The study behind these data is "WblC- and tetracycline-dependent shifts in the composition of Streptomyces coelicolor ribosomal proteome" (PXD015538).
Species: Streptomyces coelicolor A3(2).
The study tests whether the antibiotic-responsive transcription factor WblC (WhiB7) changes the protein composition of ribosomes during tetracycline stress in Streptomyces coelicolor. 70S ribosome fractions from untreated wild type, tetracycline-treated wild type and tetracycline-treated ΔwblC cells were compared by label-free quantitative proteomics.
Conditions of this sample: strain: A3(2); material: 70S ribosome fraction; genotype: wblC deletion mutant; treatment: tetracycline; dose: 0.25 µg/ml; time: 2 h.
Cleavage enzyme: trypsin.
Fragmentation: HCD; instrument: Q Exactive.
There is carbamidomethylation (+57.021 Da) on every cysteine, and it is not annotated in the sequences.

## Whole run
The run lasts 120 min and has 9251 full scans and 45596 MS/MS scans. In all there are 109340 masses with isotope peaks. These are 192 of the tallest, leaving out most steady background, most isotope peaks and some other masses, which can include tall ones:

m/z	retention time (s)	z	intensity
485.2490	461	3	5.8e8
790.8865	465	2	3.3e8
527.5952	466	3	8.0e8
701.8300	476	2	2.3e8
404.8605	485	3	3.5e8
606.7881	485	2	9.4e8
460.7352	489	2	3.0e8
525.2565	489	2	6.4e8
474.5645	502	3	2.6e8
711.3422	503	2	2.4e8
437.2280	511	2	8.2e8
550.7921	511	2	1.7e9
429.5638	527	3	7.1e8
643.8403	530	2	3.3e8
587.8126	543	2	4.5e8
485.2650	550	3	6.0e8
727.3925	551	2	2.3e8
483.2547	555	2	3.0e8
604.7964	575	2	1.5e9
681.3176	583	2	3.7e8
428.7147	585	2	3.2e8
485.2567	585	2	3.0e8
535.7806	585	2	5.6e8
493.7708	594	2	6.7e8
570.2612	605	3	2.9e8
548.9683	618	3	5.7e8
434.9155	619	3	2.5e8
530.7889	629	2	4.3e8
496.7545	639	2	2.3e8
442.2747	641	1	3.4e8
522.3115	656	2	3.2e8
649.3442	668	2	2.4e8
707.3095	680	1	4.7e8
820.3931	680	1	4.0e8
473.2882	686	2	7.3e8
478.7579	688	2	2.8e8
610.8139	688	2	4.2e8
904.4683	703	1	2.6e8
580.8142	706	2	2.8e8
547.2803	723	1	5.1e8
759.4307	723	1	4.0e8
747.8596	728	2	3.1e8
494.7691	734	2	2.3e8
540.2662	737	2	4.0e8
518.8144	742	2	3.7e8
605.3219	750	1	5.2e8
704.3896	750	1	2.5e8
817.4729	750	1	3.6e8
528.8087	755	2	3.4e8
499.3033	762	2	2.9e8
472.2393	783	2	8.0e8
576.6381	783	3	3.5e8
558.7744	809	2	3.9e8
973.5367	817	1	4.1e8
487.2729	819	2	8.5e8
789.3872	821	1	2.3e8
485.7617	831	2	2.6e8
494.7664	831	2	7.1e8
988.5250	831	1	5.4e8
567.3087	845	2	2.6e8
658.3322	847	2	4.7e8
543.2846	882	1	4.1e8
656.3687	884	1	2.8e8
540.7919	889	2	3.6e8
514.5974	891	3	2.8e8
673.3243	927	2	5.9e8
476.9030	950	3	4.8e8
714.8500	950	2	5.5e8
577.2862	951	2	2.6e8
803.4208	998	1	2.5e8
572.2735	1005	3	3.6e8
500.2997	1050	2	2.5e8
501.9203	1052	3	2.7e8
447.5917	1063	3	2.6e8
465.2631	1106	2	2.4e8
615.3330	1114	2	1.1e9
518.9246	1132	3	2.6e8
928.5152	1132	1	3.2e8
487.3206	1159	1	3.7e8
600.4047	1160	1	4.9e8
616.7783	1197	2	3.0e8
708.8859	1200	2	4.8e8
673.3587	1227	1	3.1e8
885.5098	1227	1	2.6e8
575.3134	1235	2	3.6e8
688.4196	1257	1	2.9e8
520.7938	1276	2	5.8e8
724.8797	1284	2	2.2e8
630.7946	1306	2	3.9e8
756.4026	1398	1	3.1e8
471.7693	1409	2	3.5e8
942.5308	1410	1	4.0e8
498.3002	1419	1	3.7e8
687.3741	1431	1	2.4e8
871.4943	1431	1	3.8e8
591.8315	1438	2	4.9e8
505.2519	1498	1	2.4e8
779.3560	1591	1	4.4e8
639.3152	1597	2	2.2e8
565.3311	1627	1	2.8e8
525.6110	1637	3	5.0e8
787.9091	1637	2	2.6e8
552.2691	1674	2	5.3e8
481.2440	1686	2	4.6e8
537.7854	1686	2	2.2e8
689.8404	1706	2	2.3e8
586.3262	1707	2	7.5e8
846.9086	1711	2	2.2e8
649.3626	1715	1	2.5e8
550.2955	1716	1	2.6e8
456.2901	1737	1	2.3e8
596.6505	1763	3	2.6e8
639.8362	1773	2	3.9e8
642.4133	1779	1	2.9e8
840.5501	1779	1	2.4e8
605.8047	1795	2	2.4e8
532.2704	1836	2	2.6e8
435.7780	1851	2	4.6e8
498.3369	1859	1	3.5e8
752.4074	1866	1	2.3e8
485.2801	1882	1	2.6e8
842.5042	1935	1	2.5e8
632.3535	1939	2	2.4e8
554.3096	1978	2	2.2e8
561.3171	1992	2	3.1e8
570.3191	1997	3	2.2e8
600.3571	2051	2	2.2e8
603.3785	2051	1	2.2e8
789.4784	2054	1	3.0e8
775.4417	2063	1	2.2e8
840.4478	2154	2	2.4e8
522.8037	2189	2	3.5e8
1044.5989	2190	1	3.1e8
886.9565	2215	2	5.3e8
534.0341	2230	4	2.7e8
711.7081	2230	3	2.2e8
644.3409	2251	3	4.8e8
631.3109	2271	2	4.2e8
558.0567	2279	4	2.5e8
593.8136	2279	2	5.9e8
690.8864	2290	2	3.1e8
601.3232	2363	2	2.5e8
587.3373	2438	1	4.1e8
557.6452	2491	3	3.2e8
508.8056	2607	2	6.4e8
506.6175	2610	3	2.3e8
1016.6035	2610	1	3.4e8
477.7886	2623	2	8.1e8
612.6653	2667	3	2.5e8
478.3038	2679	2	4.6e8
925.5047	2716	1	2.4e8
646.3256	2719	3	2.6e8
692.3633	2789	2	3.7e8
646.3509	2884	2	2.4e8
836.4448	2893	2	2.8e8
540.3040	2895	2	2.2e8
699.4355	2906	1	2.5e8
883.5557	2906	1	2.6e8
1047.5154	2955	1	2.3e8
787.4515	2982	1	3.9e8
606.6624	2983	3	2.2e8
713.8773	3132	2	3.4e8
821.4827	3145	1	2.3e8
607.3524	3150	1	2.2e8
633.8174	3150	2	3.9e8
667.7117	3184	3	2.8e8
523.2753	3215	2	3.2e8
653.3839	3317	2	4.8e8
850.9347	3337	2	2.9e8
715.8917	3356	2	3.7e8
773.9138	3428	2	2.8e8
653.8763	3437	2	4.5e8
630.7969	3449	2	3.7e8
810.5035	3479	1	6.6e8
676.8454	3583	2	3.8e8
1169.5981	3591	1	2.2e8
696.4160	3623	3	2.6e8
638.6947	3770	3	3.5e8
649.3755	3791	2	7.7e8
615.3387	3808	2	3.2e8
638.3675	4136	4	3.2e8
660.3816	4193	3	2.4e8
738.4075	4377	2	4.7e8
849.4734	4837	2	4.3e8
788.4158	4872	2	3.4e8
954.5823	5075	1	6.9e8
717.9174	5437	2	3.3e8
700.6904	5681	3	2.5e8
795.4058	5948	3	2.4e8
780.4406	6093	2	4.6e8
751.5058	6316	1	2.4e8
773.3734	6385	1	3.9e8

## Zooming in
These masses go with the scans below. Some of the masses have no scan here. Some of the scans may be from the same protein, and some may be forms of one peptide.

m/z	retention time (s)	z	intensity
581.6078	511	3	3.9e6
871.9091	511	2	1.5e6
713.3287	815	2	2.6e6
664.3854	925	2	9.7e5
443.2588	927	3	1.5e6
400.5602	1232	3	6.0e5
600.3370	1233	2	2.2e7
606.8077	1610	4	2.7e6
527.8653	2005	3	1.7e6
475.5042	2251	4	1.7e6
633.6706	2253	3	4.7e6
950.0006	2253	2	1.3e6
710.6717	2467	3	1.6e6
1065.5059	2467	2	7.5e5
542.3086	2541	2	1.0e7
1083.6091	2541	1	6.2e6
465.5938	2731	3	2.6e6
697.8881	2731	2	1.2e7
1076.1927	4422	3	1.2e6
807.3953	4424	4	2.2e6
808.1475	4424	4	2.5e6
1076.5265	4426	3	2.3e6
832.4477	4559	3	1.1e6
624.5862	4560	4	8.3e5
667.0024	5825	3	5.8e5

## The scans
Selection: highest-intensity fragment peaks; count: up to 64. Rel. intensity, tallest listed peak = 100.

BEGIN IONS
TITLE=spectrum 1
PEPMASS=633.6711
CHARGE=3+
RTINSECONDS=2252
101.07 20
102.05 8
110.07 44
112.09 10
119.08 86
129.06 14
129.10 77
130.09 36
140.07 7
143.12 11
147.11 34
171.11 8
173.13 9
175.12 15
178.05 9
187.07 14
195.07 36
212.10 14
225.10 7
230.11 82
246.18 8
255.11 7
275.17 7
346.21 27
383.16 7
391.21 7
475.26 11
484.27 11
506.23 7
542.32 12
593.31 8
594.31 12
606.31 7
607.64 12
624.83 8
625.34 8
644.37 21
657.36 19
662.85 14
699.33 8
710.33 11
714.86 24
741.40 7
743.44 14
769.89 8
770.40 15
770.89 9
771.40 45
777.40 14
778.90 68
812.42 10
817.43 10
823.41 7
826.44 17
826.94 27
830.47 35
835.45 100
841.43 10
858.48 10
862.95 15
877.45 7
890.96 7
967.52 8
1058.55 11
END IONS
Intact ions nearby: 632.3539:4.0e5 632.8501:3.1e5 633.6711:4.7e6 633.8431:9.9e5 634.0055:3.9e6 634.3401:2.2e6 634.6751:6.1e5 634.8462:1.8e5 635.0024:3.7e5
Explained peaks: 147.11 y1 +K | 275.17 y3 +GA | 346.21 y4 +A | 858.48 y8 | 1058.55 y10 +AE | 657.36 y12^2 +RV | 778.90 y15^2 +GAD | 835.45 y16^2 +L | 230.11 b2 +TQ | 777.40 b14^2 | 841.43 b16^2 +AG | 129.10 y1-H2O | 130.09 y1-NH3 | 769.89 y15-H2O^2 | 826.44 y16-H2O^2 | 826.94 y16-NH3^2 | 890.96 y17-NH3^2 | 212.10 b2-H2O | 129.06 internal GA | 143.12 internal LG-CO | 171.11 internal LG | 101.07 immonium Q | 102.05 immonium E | 112.09 immonium R-NH3
Best hit: TQLGADRVAEQLRDAGAK (99%)
Source protein: ATP-dependent RNA helicase (SCO4096, Q9RKJ0)
Probably mixed in: EGIHSVGELVAR (2+, m/z 633.84): 175.12 y1 | 187.07 b2 | 644.37 y6 | 743.44 y7 | 830.47 y8 | 967.52 y9

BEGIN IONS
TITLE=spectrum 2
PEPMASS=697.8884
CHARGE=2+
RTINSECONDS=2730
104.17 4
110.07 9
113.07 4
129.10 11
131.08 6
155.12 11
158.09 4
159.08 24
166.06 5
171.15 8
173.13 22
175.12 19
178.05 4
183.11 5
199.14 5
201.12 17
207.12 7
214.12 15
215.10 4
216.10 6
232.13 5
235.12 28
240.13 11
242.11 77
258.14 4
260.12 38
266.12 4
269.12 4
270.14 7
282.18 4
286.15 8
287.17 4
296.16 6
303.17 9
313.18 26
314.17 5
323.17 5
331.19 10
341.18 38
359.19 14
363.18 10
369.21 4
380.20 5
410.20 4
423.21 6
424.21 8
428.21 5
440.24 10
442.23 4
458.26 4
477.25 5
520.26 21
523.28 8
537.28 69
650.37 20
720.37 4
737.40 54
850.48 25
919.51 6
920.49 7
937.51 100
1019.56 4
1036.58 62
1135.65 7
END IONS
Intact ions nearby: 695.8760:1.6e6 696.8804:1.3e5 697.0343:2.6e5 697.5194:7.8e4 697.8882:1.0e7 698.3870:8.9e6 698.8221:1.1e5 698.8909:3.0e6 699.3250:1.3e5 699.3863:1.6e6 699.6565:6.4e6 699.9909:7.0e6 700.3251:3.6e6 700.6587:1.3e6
Explained peaks: 175.12 y1 +R | 303.17 y2 +Q | 537.28 y4 +PH | 650.37 y5 +L | 737.40 y6 +S | 850.48 y7 +L | 937.51 y8 +S | 1036.58 y9 +V | 1135.65 y10 +V | 159.08 b2 +TG | 260.12 b3 +T | 359.19 b4 +V | 458.26 b5 +V | 158.09 y1-NH3 | 286.15 y2-NH3 | 423.21 y3-NH3 | 520.26 y4-NH3 | 720.37 y6-NH3 | 920.49 y8-NH3 | 1019.56 y9-NH3 | 242.11 b3-H2O | 341.18 b4-H2O | 440.24 b5-H2O | 131.08 a2 | 232.13 a3 | 331.19 a4 | 171.15 internal VV-CO | 173.13 internal TV-CO | 183.11 internal TV-H2O | 199.14 internal VV | 201.12 internal TV | 207.12 internal PH-CO | 235.12 internal PH | 240.13 internal GTV-H2O | 258.14 internal GTV | 266.12 internal HQ | 363.18 internal PHQ | 110.07 immonium H
Best hit: TGTVVSLSLPHQR (99%)
Source protein: ATP-dependent RNA helicase (SCO4096, Q9RKJ0)

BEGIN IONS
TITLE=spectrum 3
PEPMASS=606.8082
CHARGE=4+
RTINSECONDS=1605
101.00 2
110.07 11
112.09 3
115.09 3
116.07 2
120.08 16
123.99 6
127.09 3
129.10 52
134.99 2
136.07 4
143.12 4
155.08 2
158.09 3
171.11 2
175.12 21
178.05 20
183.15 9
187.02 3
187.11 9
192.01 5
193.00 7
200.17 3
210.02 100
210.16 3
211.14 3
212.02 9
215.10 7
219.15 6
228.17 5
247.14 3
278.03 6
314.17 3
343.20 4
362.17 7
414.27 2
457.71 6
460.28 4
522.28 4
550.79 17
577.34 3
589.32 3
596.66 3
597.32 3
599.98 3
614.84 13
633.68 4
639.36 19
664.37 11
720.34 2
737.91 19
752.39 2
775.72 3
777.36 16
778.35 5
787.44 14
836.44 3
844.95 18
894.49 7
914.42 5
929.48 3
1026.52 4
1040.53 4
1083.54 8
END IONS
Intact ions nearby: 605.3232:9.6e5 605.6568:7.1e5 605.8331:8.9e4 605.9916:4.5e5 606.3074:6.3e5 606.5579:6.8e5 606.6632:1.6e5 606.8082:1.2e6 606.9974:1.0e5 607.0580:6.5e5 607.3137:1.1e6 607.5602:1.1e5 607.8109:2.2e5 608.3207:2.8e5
Explained peaks: 175.12 y1 +R | 720.34 y7 | 777.36 y8 +G | 914.42 y9 +H | 457.71 y9^2 | 171.11 b2 +VA | 158.09 y1-NH3 | 143.12 a2 | 110.07 immonium H | 112.09 immonium R-NH3
Best hit: VAEQLRDAGAKADALHGGMTQGAR selected as M+1 (60%)
Source protein: ATP-dependent RNA helicase (SCO4096, Q9RKJ0), if the peptide is right

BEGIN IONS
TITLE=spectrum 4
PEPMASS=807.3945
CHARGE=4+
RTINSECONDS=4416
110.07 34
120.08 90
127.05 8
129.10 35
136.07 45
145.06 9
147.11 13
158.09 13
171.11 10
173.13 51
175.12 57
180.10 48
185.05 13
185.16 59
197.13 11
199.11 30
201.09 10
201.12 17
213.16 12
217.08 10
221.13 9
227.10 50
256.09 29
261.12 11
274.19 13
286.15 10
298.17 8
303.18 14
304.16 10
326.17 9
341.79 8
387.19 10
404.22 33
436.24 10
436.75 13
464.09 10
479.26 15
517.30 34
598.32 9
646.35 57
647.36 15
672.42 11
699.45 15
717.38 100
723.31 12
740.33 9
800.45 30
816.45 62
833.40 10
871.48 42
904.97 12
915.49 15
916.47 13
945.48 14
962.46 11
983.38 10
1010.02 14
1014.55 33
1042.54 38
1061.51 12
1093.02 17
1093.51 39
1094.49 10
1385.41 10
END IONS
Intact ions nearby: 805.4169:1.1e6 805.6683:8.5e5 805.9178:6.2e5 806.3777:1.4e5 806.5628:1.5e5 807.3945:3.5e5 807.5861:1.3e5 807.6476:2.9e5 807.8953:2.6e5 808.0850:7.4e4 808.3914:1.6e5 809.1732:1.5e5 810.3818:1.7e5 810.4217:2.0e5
Explained peaks: 175.12 y1 +R | 303.18 y3 +GA | 404.22 y4 +T | 517.30 y5 +I | 646.35 y6 +E | 717.38 y7 +A | 816.45 y8 +V | 945.48 y9 +E | 1042.54 y10 +P | 261.12 b2 +LM[Oxidation] | 1093.02 b21^2 | 158.09 y1-NH3 | 286.15 y3-NH3 | 197.13 b2-CH4SO | 326.17 b3-CH4SO | 387.19 internal VDAT | 110.07 immonium H | 120.08 immonium F
Best hit: LM[Oxidation]EDAGVDATRHIIQGGAAFDPEVAEITGAR (90%)
Source protein: ATP-dependent RNA helicase (SCO4096, Q9RKJ0)

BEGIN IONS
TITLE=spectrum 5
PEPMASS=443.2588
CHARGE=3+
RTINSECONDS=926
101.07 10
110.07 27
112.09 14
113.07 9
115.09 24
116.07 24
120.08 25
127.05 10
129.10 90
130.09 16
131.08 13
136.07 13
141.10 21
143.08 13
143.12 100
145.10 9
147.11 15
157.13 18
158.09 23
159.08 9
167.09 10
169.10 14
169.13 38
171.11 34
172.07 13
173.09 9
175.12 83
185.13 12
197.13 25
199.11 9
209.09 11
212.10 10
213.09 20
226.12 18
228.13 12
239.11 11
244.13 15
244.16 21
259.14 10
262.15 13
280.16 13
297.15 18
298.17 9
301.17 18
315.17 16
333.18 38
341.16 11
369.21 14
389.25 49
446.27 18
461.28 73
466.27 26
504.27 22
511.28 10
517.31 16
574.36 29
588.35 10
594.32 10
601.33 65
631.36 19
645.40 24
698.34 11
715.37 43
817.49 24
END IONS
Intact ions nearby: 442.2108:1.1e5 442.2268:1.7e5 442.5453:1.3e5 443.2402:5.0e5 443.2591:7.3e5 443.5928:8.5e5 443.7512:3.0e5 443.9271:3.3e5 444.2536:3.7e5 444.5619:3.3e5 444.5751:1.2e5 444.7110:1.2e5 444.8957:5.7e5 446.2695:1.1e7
Explained peaks: 147.11 y1 +K | 461.28 y4 +ASR | 574.36 y5 +I | 645.40 y6 +A | 817.49 y8 +TA | 244.13 b2 +DK | 315.17 b3 +A | 511.28 b5 +PV | 129.10 y1-H2O | 130.09 y1-NH3 | 226.12 b2-H2O | 297.15 b3-H2O | 594.32 b6-H2O | 333.18 b7-H2O^2 | 504.27 b11-H2O^2 | 280.16 internal PVT-H2O | 298.17 internal PVT | 112.09 immonium R-NH3
Best hit: DKAPVTAAIASRK (99%)
Source protein: ATP-dependent RNA helicase (SCO4096, Q9RKJ0)

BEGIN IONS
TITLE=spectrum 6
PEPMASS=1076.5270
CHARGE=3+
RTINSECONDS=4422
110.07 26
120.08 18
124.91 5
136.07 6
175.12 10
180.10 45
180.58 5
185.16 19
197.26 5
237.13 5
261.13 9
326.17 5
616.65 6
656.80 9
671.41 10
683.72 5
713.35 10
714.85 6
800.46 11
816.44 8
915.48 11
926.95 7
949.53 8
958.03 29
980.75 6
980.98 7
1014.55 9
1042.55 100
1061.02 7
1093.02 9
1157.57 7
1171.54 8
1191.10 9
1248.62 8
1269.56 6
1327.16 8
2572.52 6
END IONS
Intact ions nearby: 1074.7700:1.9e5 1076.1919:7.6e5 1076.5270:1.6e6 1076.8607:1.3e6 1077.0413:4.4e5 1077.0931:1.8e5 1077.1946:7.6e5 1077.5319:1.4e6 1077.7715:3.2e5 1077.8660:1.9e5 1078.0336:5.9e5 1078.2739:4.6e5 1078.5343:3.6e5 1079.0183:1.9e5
Explained peaks: 175.12 y1 +R | 816.44 y8 | 1042.55 y10 +PE | 1157.57 y11 +D | 261.13 b2 +LM[Oxidation] | 656.80 b12^2 | 713.35 b13^2 +I | 1093.02 b21^2 | 714.85 y14-H2O^2 | 326.17 b3-CH4SO | 110.07 immonium H | 120.08 immonium F
Best hit: LM[Oxidation]EDAGVDATRHIIQGGAAFDPEVAEITGAR selected as M+1 (40%); or LM[Oxidation]EDAGVDATRHIIQ[Deamidated]GGAAFDPEVAEITGAR (20%)
A deamidated peptide is hard to tell from a heavier isotope of the unmodified one.
Source protein: ATP-dependent RNA helicase (SCO4096, Q9RKJ0), if the peptide is right

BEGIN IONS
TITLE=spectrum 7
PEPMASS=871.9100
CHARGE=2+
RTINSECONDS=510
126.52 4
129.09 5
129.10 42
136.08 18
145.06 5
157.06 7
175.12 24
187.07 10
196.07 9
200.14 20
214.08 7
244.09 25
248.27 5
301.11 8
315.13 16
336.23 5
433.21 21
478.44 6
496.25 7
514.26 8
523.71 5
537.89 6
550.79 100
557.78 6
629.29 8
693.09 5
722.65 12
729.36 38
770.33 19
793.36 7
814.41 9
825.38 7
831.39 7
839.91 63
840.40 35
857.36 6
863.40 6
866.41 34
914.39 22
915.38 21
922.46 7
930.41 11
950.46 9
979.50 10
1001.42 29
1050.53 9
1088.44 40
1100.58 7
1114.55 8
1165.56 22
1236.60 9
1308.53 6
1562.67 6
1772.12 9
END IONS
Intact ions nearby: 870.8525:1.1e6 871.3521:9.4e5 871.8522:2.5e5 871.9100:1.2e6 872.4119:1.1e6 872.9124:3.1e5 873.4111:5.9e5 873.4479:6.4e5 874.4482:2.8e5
Explained peaks: 175.12 y1 +R | 793.36 y8 | 930.41 y9 +H | 1114.55 y11 +AL | 557.78 y11^2 | 814.41 y17^2 | 187.07 b2 +DA | 244.09 b3 +G | 315.13 b4 +A | 514.26 b6 +KA | 629.29 b7 +D | 950.46 b10 +ALH | 729.36 y8-CH4SO | 866.41 y9-CH4SO | 979.50 y10-CH4SO | 1050.53 y11-CH4SO | 1165.56 y12-CH4SO | 1236.60 y13-CH4SO | 496.25 b6-H2O | 922.46 a10 | 839.91 precursor-CH4SO^2 | 863.40 precursor-NH3^2
Best hit: DAGAKADALHGGM[Oxidation]TQGAR (99%)
Source protein: ATP-dependent RNA helicase (SCO4096, Q9RKJ0)

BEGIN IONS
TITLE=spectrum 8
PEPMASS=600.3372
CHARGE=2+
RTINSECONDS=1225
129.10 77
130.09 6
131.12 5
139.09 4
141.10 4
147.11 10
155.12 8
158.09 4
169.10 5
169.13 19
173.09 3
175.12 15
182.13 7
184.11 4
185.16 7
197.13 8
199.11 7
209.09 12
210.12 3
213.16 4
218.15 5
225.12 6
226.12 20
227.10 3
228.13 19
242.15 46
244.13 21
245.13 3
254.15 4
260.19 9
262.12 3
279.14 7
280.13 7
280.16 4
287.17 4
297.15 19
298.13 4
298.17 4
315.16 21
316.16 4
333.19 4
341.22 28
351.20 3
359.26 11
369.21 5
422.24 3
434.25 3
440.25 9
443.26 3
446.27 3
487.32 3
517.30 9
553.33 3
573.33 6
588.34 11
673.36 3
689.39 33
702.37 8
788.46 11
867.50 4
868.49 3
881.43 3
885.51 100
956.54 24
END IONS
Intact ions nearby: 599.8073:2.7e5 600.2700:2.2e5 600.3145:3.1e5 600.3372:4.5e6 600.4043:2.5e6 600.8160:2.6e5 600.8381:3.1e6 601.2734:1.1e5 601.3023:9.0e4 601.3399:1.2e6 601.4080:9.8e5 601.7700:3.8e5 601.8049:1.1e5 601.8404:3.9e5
Compared with scan 5, this peptide measures about 128.09 Da lighter. Recurring here: scan 5's b2 and b3. Moved by the same mass: scan 5's y4 to 333.19 (y3 here), y5 to 446.27 (y4 here), y6 to 517.30 (y5 here), y8 to 689.39 (y7 here).
Explained peaks: 175.12 y1 +R | 333.19 y3 +AS | 446.27 y4 +I | 517.30 y5 +A | 588.34 y6 +A | 689.39 y7 +T | 788.46 y8 +V | 885.51 y9 +P | 443.26 y9^2 | 956.54 y10 +A | 244.13 b2 +DK | 315.16 b3 +A | 158.09 y1-NH3 | 245.13 y2-NH3 | 316.16 y3-NH3 | 868.49 y9-NH3 | 226.12 b2-H2O | 227.10 b2-NH3 | 297.15 b3-H2O | 298.13 b3-NH3 | 287.17 a3 | 141.10 internal AP-CO | 169.10 internal AP | 169.13 internal PV-CO | 173.09 internal TA | 197.13 internal PV | 280.16 internal PVT-H2O | 298.17 internal PVT | 369.21 internal APVT | 440.25 internal PVTAA | 553.33 internal PVTAAI
Best hit: DKAPVTAAIASR (99%)
Source protein: ATP-dependent RNA helicase (SCO4096, Q9RKJ0)

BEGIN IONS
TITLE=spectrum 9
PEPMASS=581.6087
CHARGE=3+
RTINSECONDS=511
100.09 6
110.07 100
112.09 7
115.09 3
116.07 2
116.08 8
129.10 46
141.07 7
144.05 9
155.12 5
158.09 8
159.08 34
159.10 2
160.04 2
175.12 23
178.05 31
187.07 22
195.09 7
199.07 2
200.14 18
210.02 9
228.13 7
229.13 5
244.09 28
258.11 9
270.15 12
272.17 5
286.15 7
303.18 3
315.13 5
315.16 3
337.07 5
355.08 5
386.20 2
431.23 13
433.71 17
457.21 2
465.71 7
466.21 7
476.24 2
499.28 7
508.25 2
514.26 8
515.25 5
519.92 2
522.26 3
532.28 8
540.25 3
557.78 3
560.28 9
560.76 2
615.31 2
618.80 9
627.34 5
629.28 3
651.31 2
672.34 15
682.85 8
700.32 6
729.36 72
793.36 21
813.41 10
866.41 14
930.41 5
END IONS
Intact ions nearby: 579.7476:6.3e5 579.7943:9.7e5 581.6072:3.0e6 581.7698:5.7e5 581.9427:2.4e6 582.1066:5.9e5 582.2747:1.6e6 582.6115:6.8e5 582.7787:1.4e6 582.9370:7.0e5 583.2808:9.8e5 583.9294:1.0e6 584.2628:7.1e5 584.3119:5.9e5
Same neutral mass as scan 7, in a different charge state and at about the same time. Recurring here: scan 7's b3, b4, b6, b7, y1, y8, y9 and y11^2.
Explained peaks: 175.12 y1 +R | 303.18 y3 +GA | 431.23 y4 +Q | 532.28 y5 +T | 793.36 y8 +GGM[Oxidation] | 930.41 y9 +H | 465.71 y9^2 | 522.26 y10^2 +L | 557.78 y11^2 +A | 187.07 b2 +DA | 244.09 b3 +G | 315.13 b4 +A | 514.26 b6 +KA | 629.28 b7 +D | 700.32 b8 +A | 813.41 b9 +L | 158.09 y1-NH3 | 229.13 y2-NH3 | 286.15 y3-NH3 | 515.25 y5-NH3 | 615.31 y6-CH4SO | 672.34 y7-CH4SO | 729.36 y8-CH4SO | 866.41 y9-CH4SO | 433.71 y9-CH4SO^2 | 159.08 a2 | 560.28 precursor-CH4SO^3 | 195.09 internal HG | 200.14 internal AK | 258.11 internal ADA | 315.16 internal KAD | 386.20 internal AKAD | 110.07 immonium H | 112.09 immonium R-NH3 | 466.21 y9^2 13C
Best hit: DAGAKADALHGGM[Oxidation]TQGAR (99%)
Source protein: ATP-dependent RNA helicase (SCO4096, Q9RKJ0)

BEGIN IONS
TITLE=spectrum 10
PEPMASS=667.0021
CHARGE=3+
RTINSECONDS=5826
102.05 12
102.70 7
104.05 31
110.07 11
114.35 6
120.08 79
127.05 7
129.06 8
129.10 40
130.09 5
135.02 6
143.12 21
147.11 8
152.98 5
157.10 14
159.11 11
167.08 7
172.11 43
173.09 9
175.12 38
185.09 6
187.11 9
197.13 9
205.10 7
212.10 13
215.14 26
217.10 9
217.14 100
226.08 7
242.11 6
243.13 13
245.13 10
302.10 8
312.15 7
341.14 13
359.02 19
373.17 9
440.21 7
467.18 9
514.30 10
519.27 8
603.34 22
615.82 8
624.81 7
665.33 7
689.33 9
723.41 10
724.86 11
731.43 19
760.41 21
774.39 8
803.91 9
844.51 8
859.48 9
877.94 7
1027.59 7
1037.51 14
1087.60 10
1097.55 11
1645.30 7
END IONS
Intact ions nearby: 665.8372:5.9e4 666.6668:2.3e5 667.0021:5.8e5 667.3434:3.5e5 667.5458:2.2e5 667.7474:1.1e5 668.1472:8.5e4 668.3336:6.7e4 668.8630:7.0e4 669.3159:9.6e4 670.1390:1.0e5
Explained peaks: 175.12 y1 +R | 603.34 y5 | 731.43 y6 +K | 844.51 y7 +I | 1087.60 y9 +NE | 724.86 y12^2 +TME | 803.91 y14^2 +SA | 245.13 b2 +ML | 243.13 y4-NH3^2 | 665.33 y11-H2O^2 | 689.33 b12-H2O^2 | 217.14 a2 | 102.05 immonium E | 104.05 immonium M | 120.08 immonium F
Best hit: MLFSATMENEIKTLVDR selected as M+1 (99%)
Source protein: ATP-dependent RNA helicase (SCO4096, Q9RKJ0)

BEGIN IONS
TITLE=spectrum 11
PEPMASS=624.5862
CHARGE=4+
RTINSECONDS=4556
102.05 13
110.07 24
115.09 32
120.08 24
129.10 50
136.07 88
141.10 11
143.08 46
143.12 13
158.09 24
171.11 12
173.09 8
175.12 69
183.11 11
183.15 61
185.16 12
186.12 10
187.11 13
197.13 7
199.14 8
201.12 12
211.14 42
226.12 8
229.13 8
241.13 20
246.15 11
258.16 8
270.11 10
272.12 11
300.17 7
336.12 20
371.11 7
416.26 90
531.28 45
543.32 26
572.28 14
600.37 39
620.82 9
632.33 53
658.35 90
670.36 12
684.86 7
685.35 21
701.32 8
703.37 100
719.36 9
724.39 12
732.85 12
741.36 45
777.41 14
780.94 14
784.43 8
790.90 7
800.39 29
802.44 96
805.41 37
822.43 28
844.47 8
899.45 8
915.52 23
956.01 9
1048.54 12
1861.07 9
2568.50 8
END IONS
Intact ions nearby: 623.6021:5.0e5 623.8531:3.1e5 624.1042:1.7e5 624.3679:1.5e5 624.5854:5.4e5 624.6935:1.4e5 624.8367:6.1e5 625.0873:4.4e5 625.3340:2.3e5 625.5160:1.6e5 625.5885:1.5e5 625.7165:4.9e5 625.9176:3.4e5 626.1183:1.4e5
Explained peaks: 175.12 y1 +R | 246.15 y2 +A | 416.26 y4 +VA | 531.28 y5 +D | 632.33 y6 +T | 703.37 y7 +A | 802.44 y8 +V | 915.52 y9 +L | 724.39 y14^2 | 258.16 b2 +TR | 543.32 b5 +TLA | 658.35 b6 +D | 805.41 b7 +F | 1048.54 b9 +KD | 741.36 b13^2 | 790.90 b14^2 +V | 158.09 y1-NH3 | 229.13 y2-NH3 | 300.17 y3-NH3 | 685.35 y7-H2O | 784.43 y8-H2O | 241.13 b2-NH3 | 732.85 b13-NH3^2 | 115.09 internal AA-CO | 143.08 internal AA | 143.12 internal VA-CO | 171.11 internal VA | 173.09 internal AT | 336.12 internal DGY | 120.08 immonium F | 136.07 immonium Y
Best hit: TRTLADFKDGYVNVLVATDVAAR (99%)
Source protein: ATP-dependent RNA helicase (SCO4096, Q9RKJ0)

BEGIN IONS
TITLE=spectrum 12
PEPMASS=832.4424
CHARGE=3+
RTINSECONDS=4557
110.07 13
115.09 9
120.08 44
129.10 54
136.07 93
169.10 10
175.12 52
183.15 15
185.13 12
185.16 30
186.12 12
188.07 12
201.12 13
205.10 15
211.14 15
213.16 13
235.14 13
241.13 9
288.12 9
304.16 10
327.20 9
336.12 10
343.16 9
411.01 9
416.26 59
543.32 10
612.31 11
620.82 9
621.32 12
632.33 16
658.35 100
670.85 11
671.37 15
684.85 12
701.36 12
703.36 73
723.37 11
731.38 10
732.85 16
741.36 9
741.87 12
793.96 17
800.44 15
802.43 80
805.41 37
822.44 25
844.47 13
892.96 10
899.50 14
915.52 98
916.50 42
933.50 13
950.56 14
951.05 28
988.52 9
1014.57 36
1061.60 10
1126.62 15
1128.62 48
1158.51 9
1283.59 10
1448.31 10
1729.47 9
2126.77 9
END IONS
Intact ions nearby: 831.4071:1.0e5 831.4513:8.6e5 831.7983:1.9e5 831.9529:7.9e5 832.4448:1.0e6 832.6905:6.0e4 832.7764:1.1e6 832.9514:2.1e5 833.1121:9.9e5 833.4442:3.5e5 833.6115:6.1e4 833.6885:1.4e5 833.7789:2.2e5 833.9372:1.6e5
Same neutral mass as scan 11, at another charge and at about the same time. Recurring here: scan 11's b7, b13^2, y1, y4, y6, y7, y8 and y9.
Explained peaks: 175.12 y1 +R | 416.26 y4 +VAA | 632.33 y6 +TD | 703.36 y7 +A | 802.43 y8 +V | 915.52 y9 +L | 1014.57 y10 +V | 1128.62 y11 +N | 543.32 b5 | 658.35 b6 +D | 805.41 b7 +F | 933.50 b8 +K | 741.36 b13^2 | 241.13 b2-NH3 | 732.85 b13-NH3^2 | 185.13 internal LA | 185.16 internal VL-CO | 213.16 internal VL | 288.12 internal ATD | 327.20 internal NVL | 336.12 internal DGY | 120.08 immonium F | 136.07 immonium Y | 741.87 b13^2 13C
Best hit: TRTLADFKDGYVNVLVATDVAAR (99%)
Source protein: ATP-dependent RNA helicase (SCO4096, Q9RKJ0)

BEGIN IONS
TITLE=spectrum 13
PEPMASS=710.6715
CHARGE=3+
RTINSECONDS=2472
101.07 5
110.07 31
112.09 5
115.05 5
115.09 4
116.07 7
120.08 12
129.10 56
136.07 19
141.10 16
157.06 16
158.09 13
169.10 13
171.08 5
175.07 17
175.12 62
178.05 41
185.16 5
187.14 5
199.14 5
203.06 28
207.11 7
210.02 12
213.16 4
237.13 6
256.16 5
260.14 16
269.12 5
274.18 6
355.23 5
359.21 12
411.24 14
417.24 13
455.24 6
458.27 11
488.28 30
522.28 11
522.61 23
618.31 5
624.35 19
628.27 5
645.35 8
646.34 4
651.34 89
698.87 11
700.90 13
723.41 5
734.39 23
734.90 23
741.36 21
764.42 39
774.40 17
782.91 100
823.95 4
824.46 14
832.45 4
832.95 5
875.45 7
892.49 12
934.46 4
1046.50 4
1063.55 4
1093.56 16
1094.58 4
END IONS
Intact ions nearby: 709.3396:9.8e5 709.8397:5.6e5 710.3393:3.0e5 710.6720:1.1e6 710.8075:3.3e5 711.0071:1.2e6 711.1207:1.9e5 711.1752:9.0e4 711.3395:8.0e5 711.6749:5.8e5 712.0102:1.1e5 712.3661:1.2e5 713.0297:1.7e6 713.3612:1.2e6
Explained peaks: 175.12 y1 +R | 417.24 y3 +LE | 488.28 y4 +A | 651.34 y5 +Y | 764.42 y6 +I | 892.49 y7 +Q | 1063.55 y9 +GN | 260.14 b2 +MK | 359.21 b3 +V | 458.27 b4 +V | 618.31 b5 +C | 158.09 y1-NH3 | 875.45 y7-NH3 | 101.07 immonium Q | 112.09 immonium R-NH3 | 136.07 immonium Y
Best hit: MKVVCGGTSM[Oxidation]GNQIYALER (99%)
Source protein: ATP-dependent RNA helicase (SCO4096, Q9RKJ0)

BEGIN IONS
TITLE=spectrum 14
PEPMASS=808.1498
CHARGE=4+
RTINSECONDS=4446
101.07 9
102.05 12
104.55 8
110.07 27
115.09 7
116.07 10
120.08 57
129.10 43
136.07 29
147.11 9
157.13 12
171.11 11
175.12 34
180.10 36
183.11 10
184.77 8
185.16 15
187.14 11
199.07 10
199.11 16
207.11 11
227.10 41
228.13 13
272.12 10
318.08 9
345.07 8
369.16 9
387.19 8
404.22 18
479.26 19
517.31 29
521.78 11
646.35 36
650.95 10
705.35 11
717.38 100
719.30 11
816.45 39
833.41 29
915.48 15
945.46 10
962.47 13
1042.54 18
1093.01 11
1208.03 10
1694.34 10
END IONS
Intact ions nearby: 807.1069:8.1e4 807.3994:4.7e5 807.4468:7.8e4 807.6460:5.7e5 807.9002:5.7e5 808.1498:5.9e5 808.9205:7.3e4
Explained peaks: 175.12 y1 +R | 404.22 y4 +TGA | 517.31 y5 +I | 646.35 y6 +E | 717.38 y7 +A | 816.45 y8 +V | 1042.54 y10 +PE | 521.78 y10^2 | 1093.01 b21^2 | 387.19 y4-NH3 | 171.11 internal VA | 199.11 internal PE-CO | 227.10 internal PE | 228.13 internal AGV | 101.07 immonium Q | 102.05 immonium E | 110.07 immonium H | 120.08 immonium F
Best hit: LM[Oxidation]EDAGVDATRHIIQGGAAFDPEVAEITGAR selected as M+3 (60%)
Source protein: ATP-dependent RNA helicase (SCO4096, Q9RKJ0), if the peptide is right

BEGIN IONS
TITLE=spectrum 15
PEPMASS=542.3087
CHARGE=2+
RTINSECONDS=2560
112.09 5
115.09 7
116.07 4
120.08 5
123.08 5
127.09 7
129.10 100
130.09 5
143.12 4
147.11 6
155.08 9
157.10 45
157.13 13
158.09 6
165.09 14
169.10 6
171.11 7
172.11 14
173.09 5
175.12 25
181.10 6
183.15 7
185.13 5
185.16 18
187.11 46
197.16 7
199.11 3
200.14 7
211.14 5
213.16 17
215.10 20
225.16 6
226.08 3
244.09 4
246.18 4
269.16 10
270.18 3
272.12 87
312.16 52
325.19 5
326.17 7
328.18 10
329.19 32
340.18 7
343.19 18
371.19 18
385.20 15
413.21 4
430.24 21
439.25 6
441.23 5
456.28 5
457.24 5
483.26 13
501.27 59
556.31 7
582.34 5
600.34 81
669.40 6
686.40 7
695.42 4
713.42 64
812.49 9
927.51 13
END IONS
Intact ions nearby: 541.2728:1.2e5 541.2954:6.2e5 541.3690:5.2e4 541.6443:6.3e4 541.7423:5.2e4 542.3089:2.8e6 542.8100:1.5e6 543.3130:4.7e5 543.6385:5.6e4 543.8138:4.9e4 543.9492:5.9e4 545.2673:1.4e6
Explained peaks: 175.12 y1 +R | 329.19 y3 +PG | 430.24 y4 +T | 501.27 y5 +A | 600.34 y6 +V | 713.42 y7 +L | 812.49 y8 +V | 927.51 y9 +D | 157.10 b2 +GV | 272.12 b3 +D | 371.19 b4 +V | 158.09 y1-NH3 | 312.16 y3-NH3 | 413.21 y4-NH3 | 483.26 y5-H2O | 582.34 y6-H2O | 695.42 y7-H2O | 129.10 a2 | 343.19 a4 | 127.09 internal PG-CO | 143.12 internal VA-CO | 155.08 internal PG | 171.11 internal VA | 173.09 internal AT | 181.10 internal TP-H2O | 185.16 internal VL-CO | 187.11 internal VD-CO | 199.11 internal TP | 213.16 internal VL | 215.10 internal VD | 328.18 internal DVL | 112.09 immonium R-NH3
Best hit: GVDVLVATPGR (99%)
Source protein: ATP-dependent RNA helicase (SCO4096, Q9RKJ0)

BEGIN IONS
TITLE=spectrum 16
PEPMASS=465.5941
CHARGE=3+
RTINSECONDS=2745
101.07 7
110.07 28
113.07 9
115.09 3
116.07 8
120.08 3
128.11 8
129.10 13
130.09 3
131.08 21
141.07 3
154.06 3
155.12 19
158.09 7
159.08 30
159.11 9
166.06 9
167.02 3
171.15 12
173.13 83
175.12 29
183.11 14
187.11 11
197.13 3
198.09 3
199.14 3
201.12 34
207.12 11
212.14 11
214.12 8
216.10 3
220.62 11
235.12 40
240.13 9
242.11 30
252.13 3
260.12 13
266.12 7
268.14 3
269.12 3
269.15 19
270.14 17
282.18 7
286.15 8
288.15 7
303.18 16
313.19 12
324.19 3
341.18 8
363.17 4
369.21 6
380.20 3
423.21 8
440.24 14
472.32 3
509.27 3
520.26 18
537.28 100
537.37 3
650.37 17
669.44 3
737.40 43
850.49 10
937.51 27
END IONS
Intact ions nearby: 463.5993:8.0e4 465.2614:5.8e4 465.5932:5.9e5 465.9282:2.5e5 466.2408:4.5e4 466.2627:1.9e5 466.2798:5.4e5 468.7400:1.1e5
Same neutral mass as scan 2, in a different charge state and at about the same time. The peaks in common include scan 2's b3, y1, y2, y4, y5, y6, y7 and y8.
Explained peaks: 175.12 y1 +R | 303.18 y2 +Q | 440.24 y3 +H | 220.62 y3^2 | 537.28 y4 +P | 269.15 y4^2 | 650.37 y5 +L | 737.40 y6 +S | 369.21 y6^2 | 850.49 y7 +L | 937.51 y8 +S | 159.08 b2 +TG | 260.12 b3 +T | 158.09 y1-NH3 | 286.15 y2-NH3 | 423.21 y3-NH3 | 520.26 y4-NH3 | 141.07 b2-H2O | 242.11 b3-H2O | 341.18 b4-H2O | 131.08 a2 | 159.11 internal VS-CO | 171.15 internal VV-CO | 173.13 internal TV-CO | 183.11 internal TV-H2O | 187.11 internal VS | 199.14 internal VV | 201.12 internal TV | 207.12 internal PH-CO | 235.12 internal PH | 266.12 internal HQ | 270.14 internal SLS-H2O | 288.15 internal SLS | 363.17 internal PHQ | 101.07 immonium Q | 110.07 immonium H
Best hit: TGTVVSLSLPHQR (99%)
Source protein: ATP-dependent RNA helicase (SCO4096, Q9RKJ0)

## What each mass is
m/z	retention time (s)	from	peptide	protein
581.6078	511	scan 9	DAGAKADALHGGM[Oxidation]TQGAR	ATP-dependent RNA helicase (Q9RKJ0)
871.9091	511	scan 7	DAGAKADALHGGM[Oxidation]TQGAR	ATP-dependent RNA helicase (Q9RKJ0)
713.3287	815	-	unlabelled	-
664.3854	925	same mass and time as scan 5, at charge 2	DKAPVTAAIASRK	ATP-dependent RNA helicase (Q9RKJ0)
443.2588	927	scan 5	DKAPVTAAIASRK	ATP-dependent RNA helicase (Q9RKJ0)
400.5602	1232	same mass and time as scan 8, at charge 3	DKAPVTAAIASR	ATP-dependent RNA helicase (Q9RKJ0)
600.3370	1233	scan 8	DKAPVTAAIASR	ATP-dependent RNA helicase (Q9RKJ0)
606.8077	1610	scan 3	VAEQLRDAGAKADALHGGMTQGAR selected as M+1 (uncertain)	ATP-dependent RNA helicase (Q9RKJ0), if the peptide is right
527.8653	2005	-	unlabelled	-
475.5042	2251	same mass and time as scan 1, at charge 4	TQLGADRVAEQLRDAGAK	ATP-dependent RNA helicase (Q9RKJ0)
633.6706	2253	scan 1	TQLGADRVAEQLRDAGAK	ATP-dependent RNA helicase (Q9RKJ0)
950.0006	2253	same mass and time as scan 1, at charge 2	TQLGADRVAEQLRDAGAK	ATP-dependent RNA helicase (Q9RKJ0)
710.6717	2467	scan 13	MKVVCGGTSM[Oxidation]GNQIYALER	ATP-dependent RNA helicase (Q9RKJ0)
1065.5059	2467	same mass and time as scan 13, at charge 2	MKVVCGGTSM[Oxidation]GNQIYALER	ATP-dependent RNA helicase (Q9RKJ0)
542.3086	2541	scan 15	GVDVLVATPGR	ATP-dependent RNA helicase (Q9RKJ0)
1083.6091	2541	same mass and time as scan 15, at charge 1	GVDVLVATPGR	ATP-dependent RNA helicase (Q9RKJ0)
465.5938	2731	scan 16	TGTVVSLSLPHQR	ATP-dependent RNA helicase (Q9RKJ0)
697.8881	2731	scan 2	TGTVVSLSLPHQR	ATP-dependent RNA helicase (Q9RKJ0)
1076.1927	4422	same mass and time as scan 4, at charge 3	LM[Oxidation]EDAGVDATRHIIQGGAAFDPEVAEITGAR	ATP-dependent RNA helicase (Q9RKJ0)
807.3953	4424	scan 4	LM[Oxidation]EDAGVDATRHIIQGGAAFDPEVAEITGAR	ATP-dependent RNA helicase (Q9RKJ0)
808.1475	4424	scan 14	LM[Oxidation]EDAGVDATRHIIQGGAAFDPEVAEITGAR selected as M+3 (uncertain)	ATP-dependent RNA helicase (Q9RKJ0), if the peptide is right
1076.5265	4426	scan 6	LM[Oxidation]EDAGVDATRHIIQGGAAFDPEVAEITGAR selected as M+1 (only a guess)	ATP-dependent RNA helicase (Q9RKJ0), if the peptide is right
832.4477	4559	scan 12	TRTLADFKDGYVNVLVATDVAAR	ATP-dependent RNA helicase (Q9RKJ0)
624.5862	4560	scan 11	TRTLADFKDGYVNVLVATDVAAR	ATP-dependent RNA helicase (Q9RKJ0)
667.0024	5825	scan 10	MLFSATMENEIKTLVDR selected as M+1	ATP-dependent RNA helicase (Q9RKJ0)

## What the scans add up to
- Scans 1, 2, 4, 5, 7, 8, 9, 10, 11, 12, 13, 15 and 16: 10 peptides of ATP-dependent RNA helicase (SCO4096, Q9RKJ0). These scans cover residues 163-192, 241-257, 288-300, 309-362, 397-409 and 415-445 of its 740 residues. Scans 3, 6 and 14 may belong here too.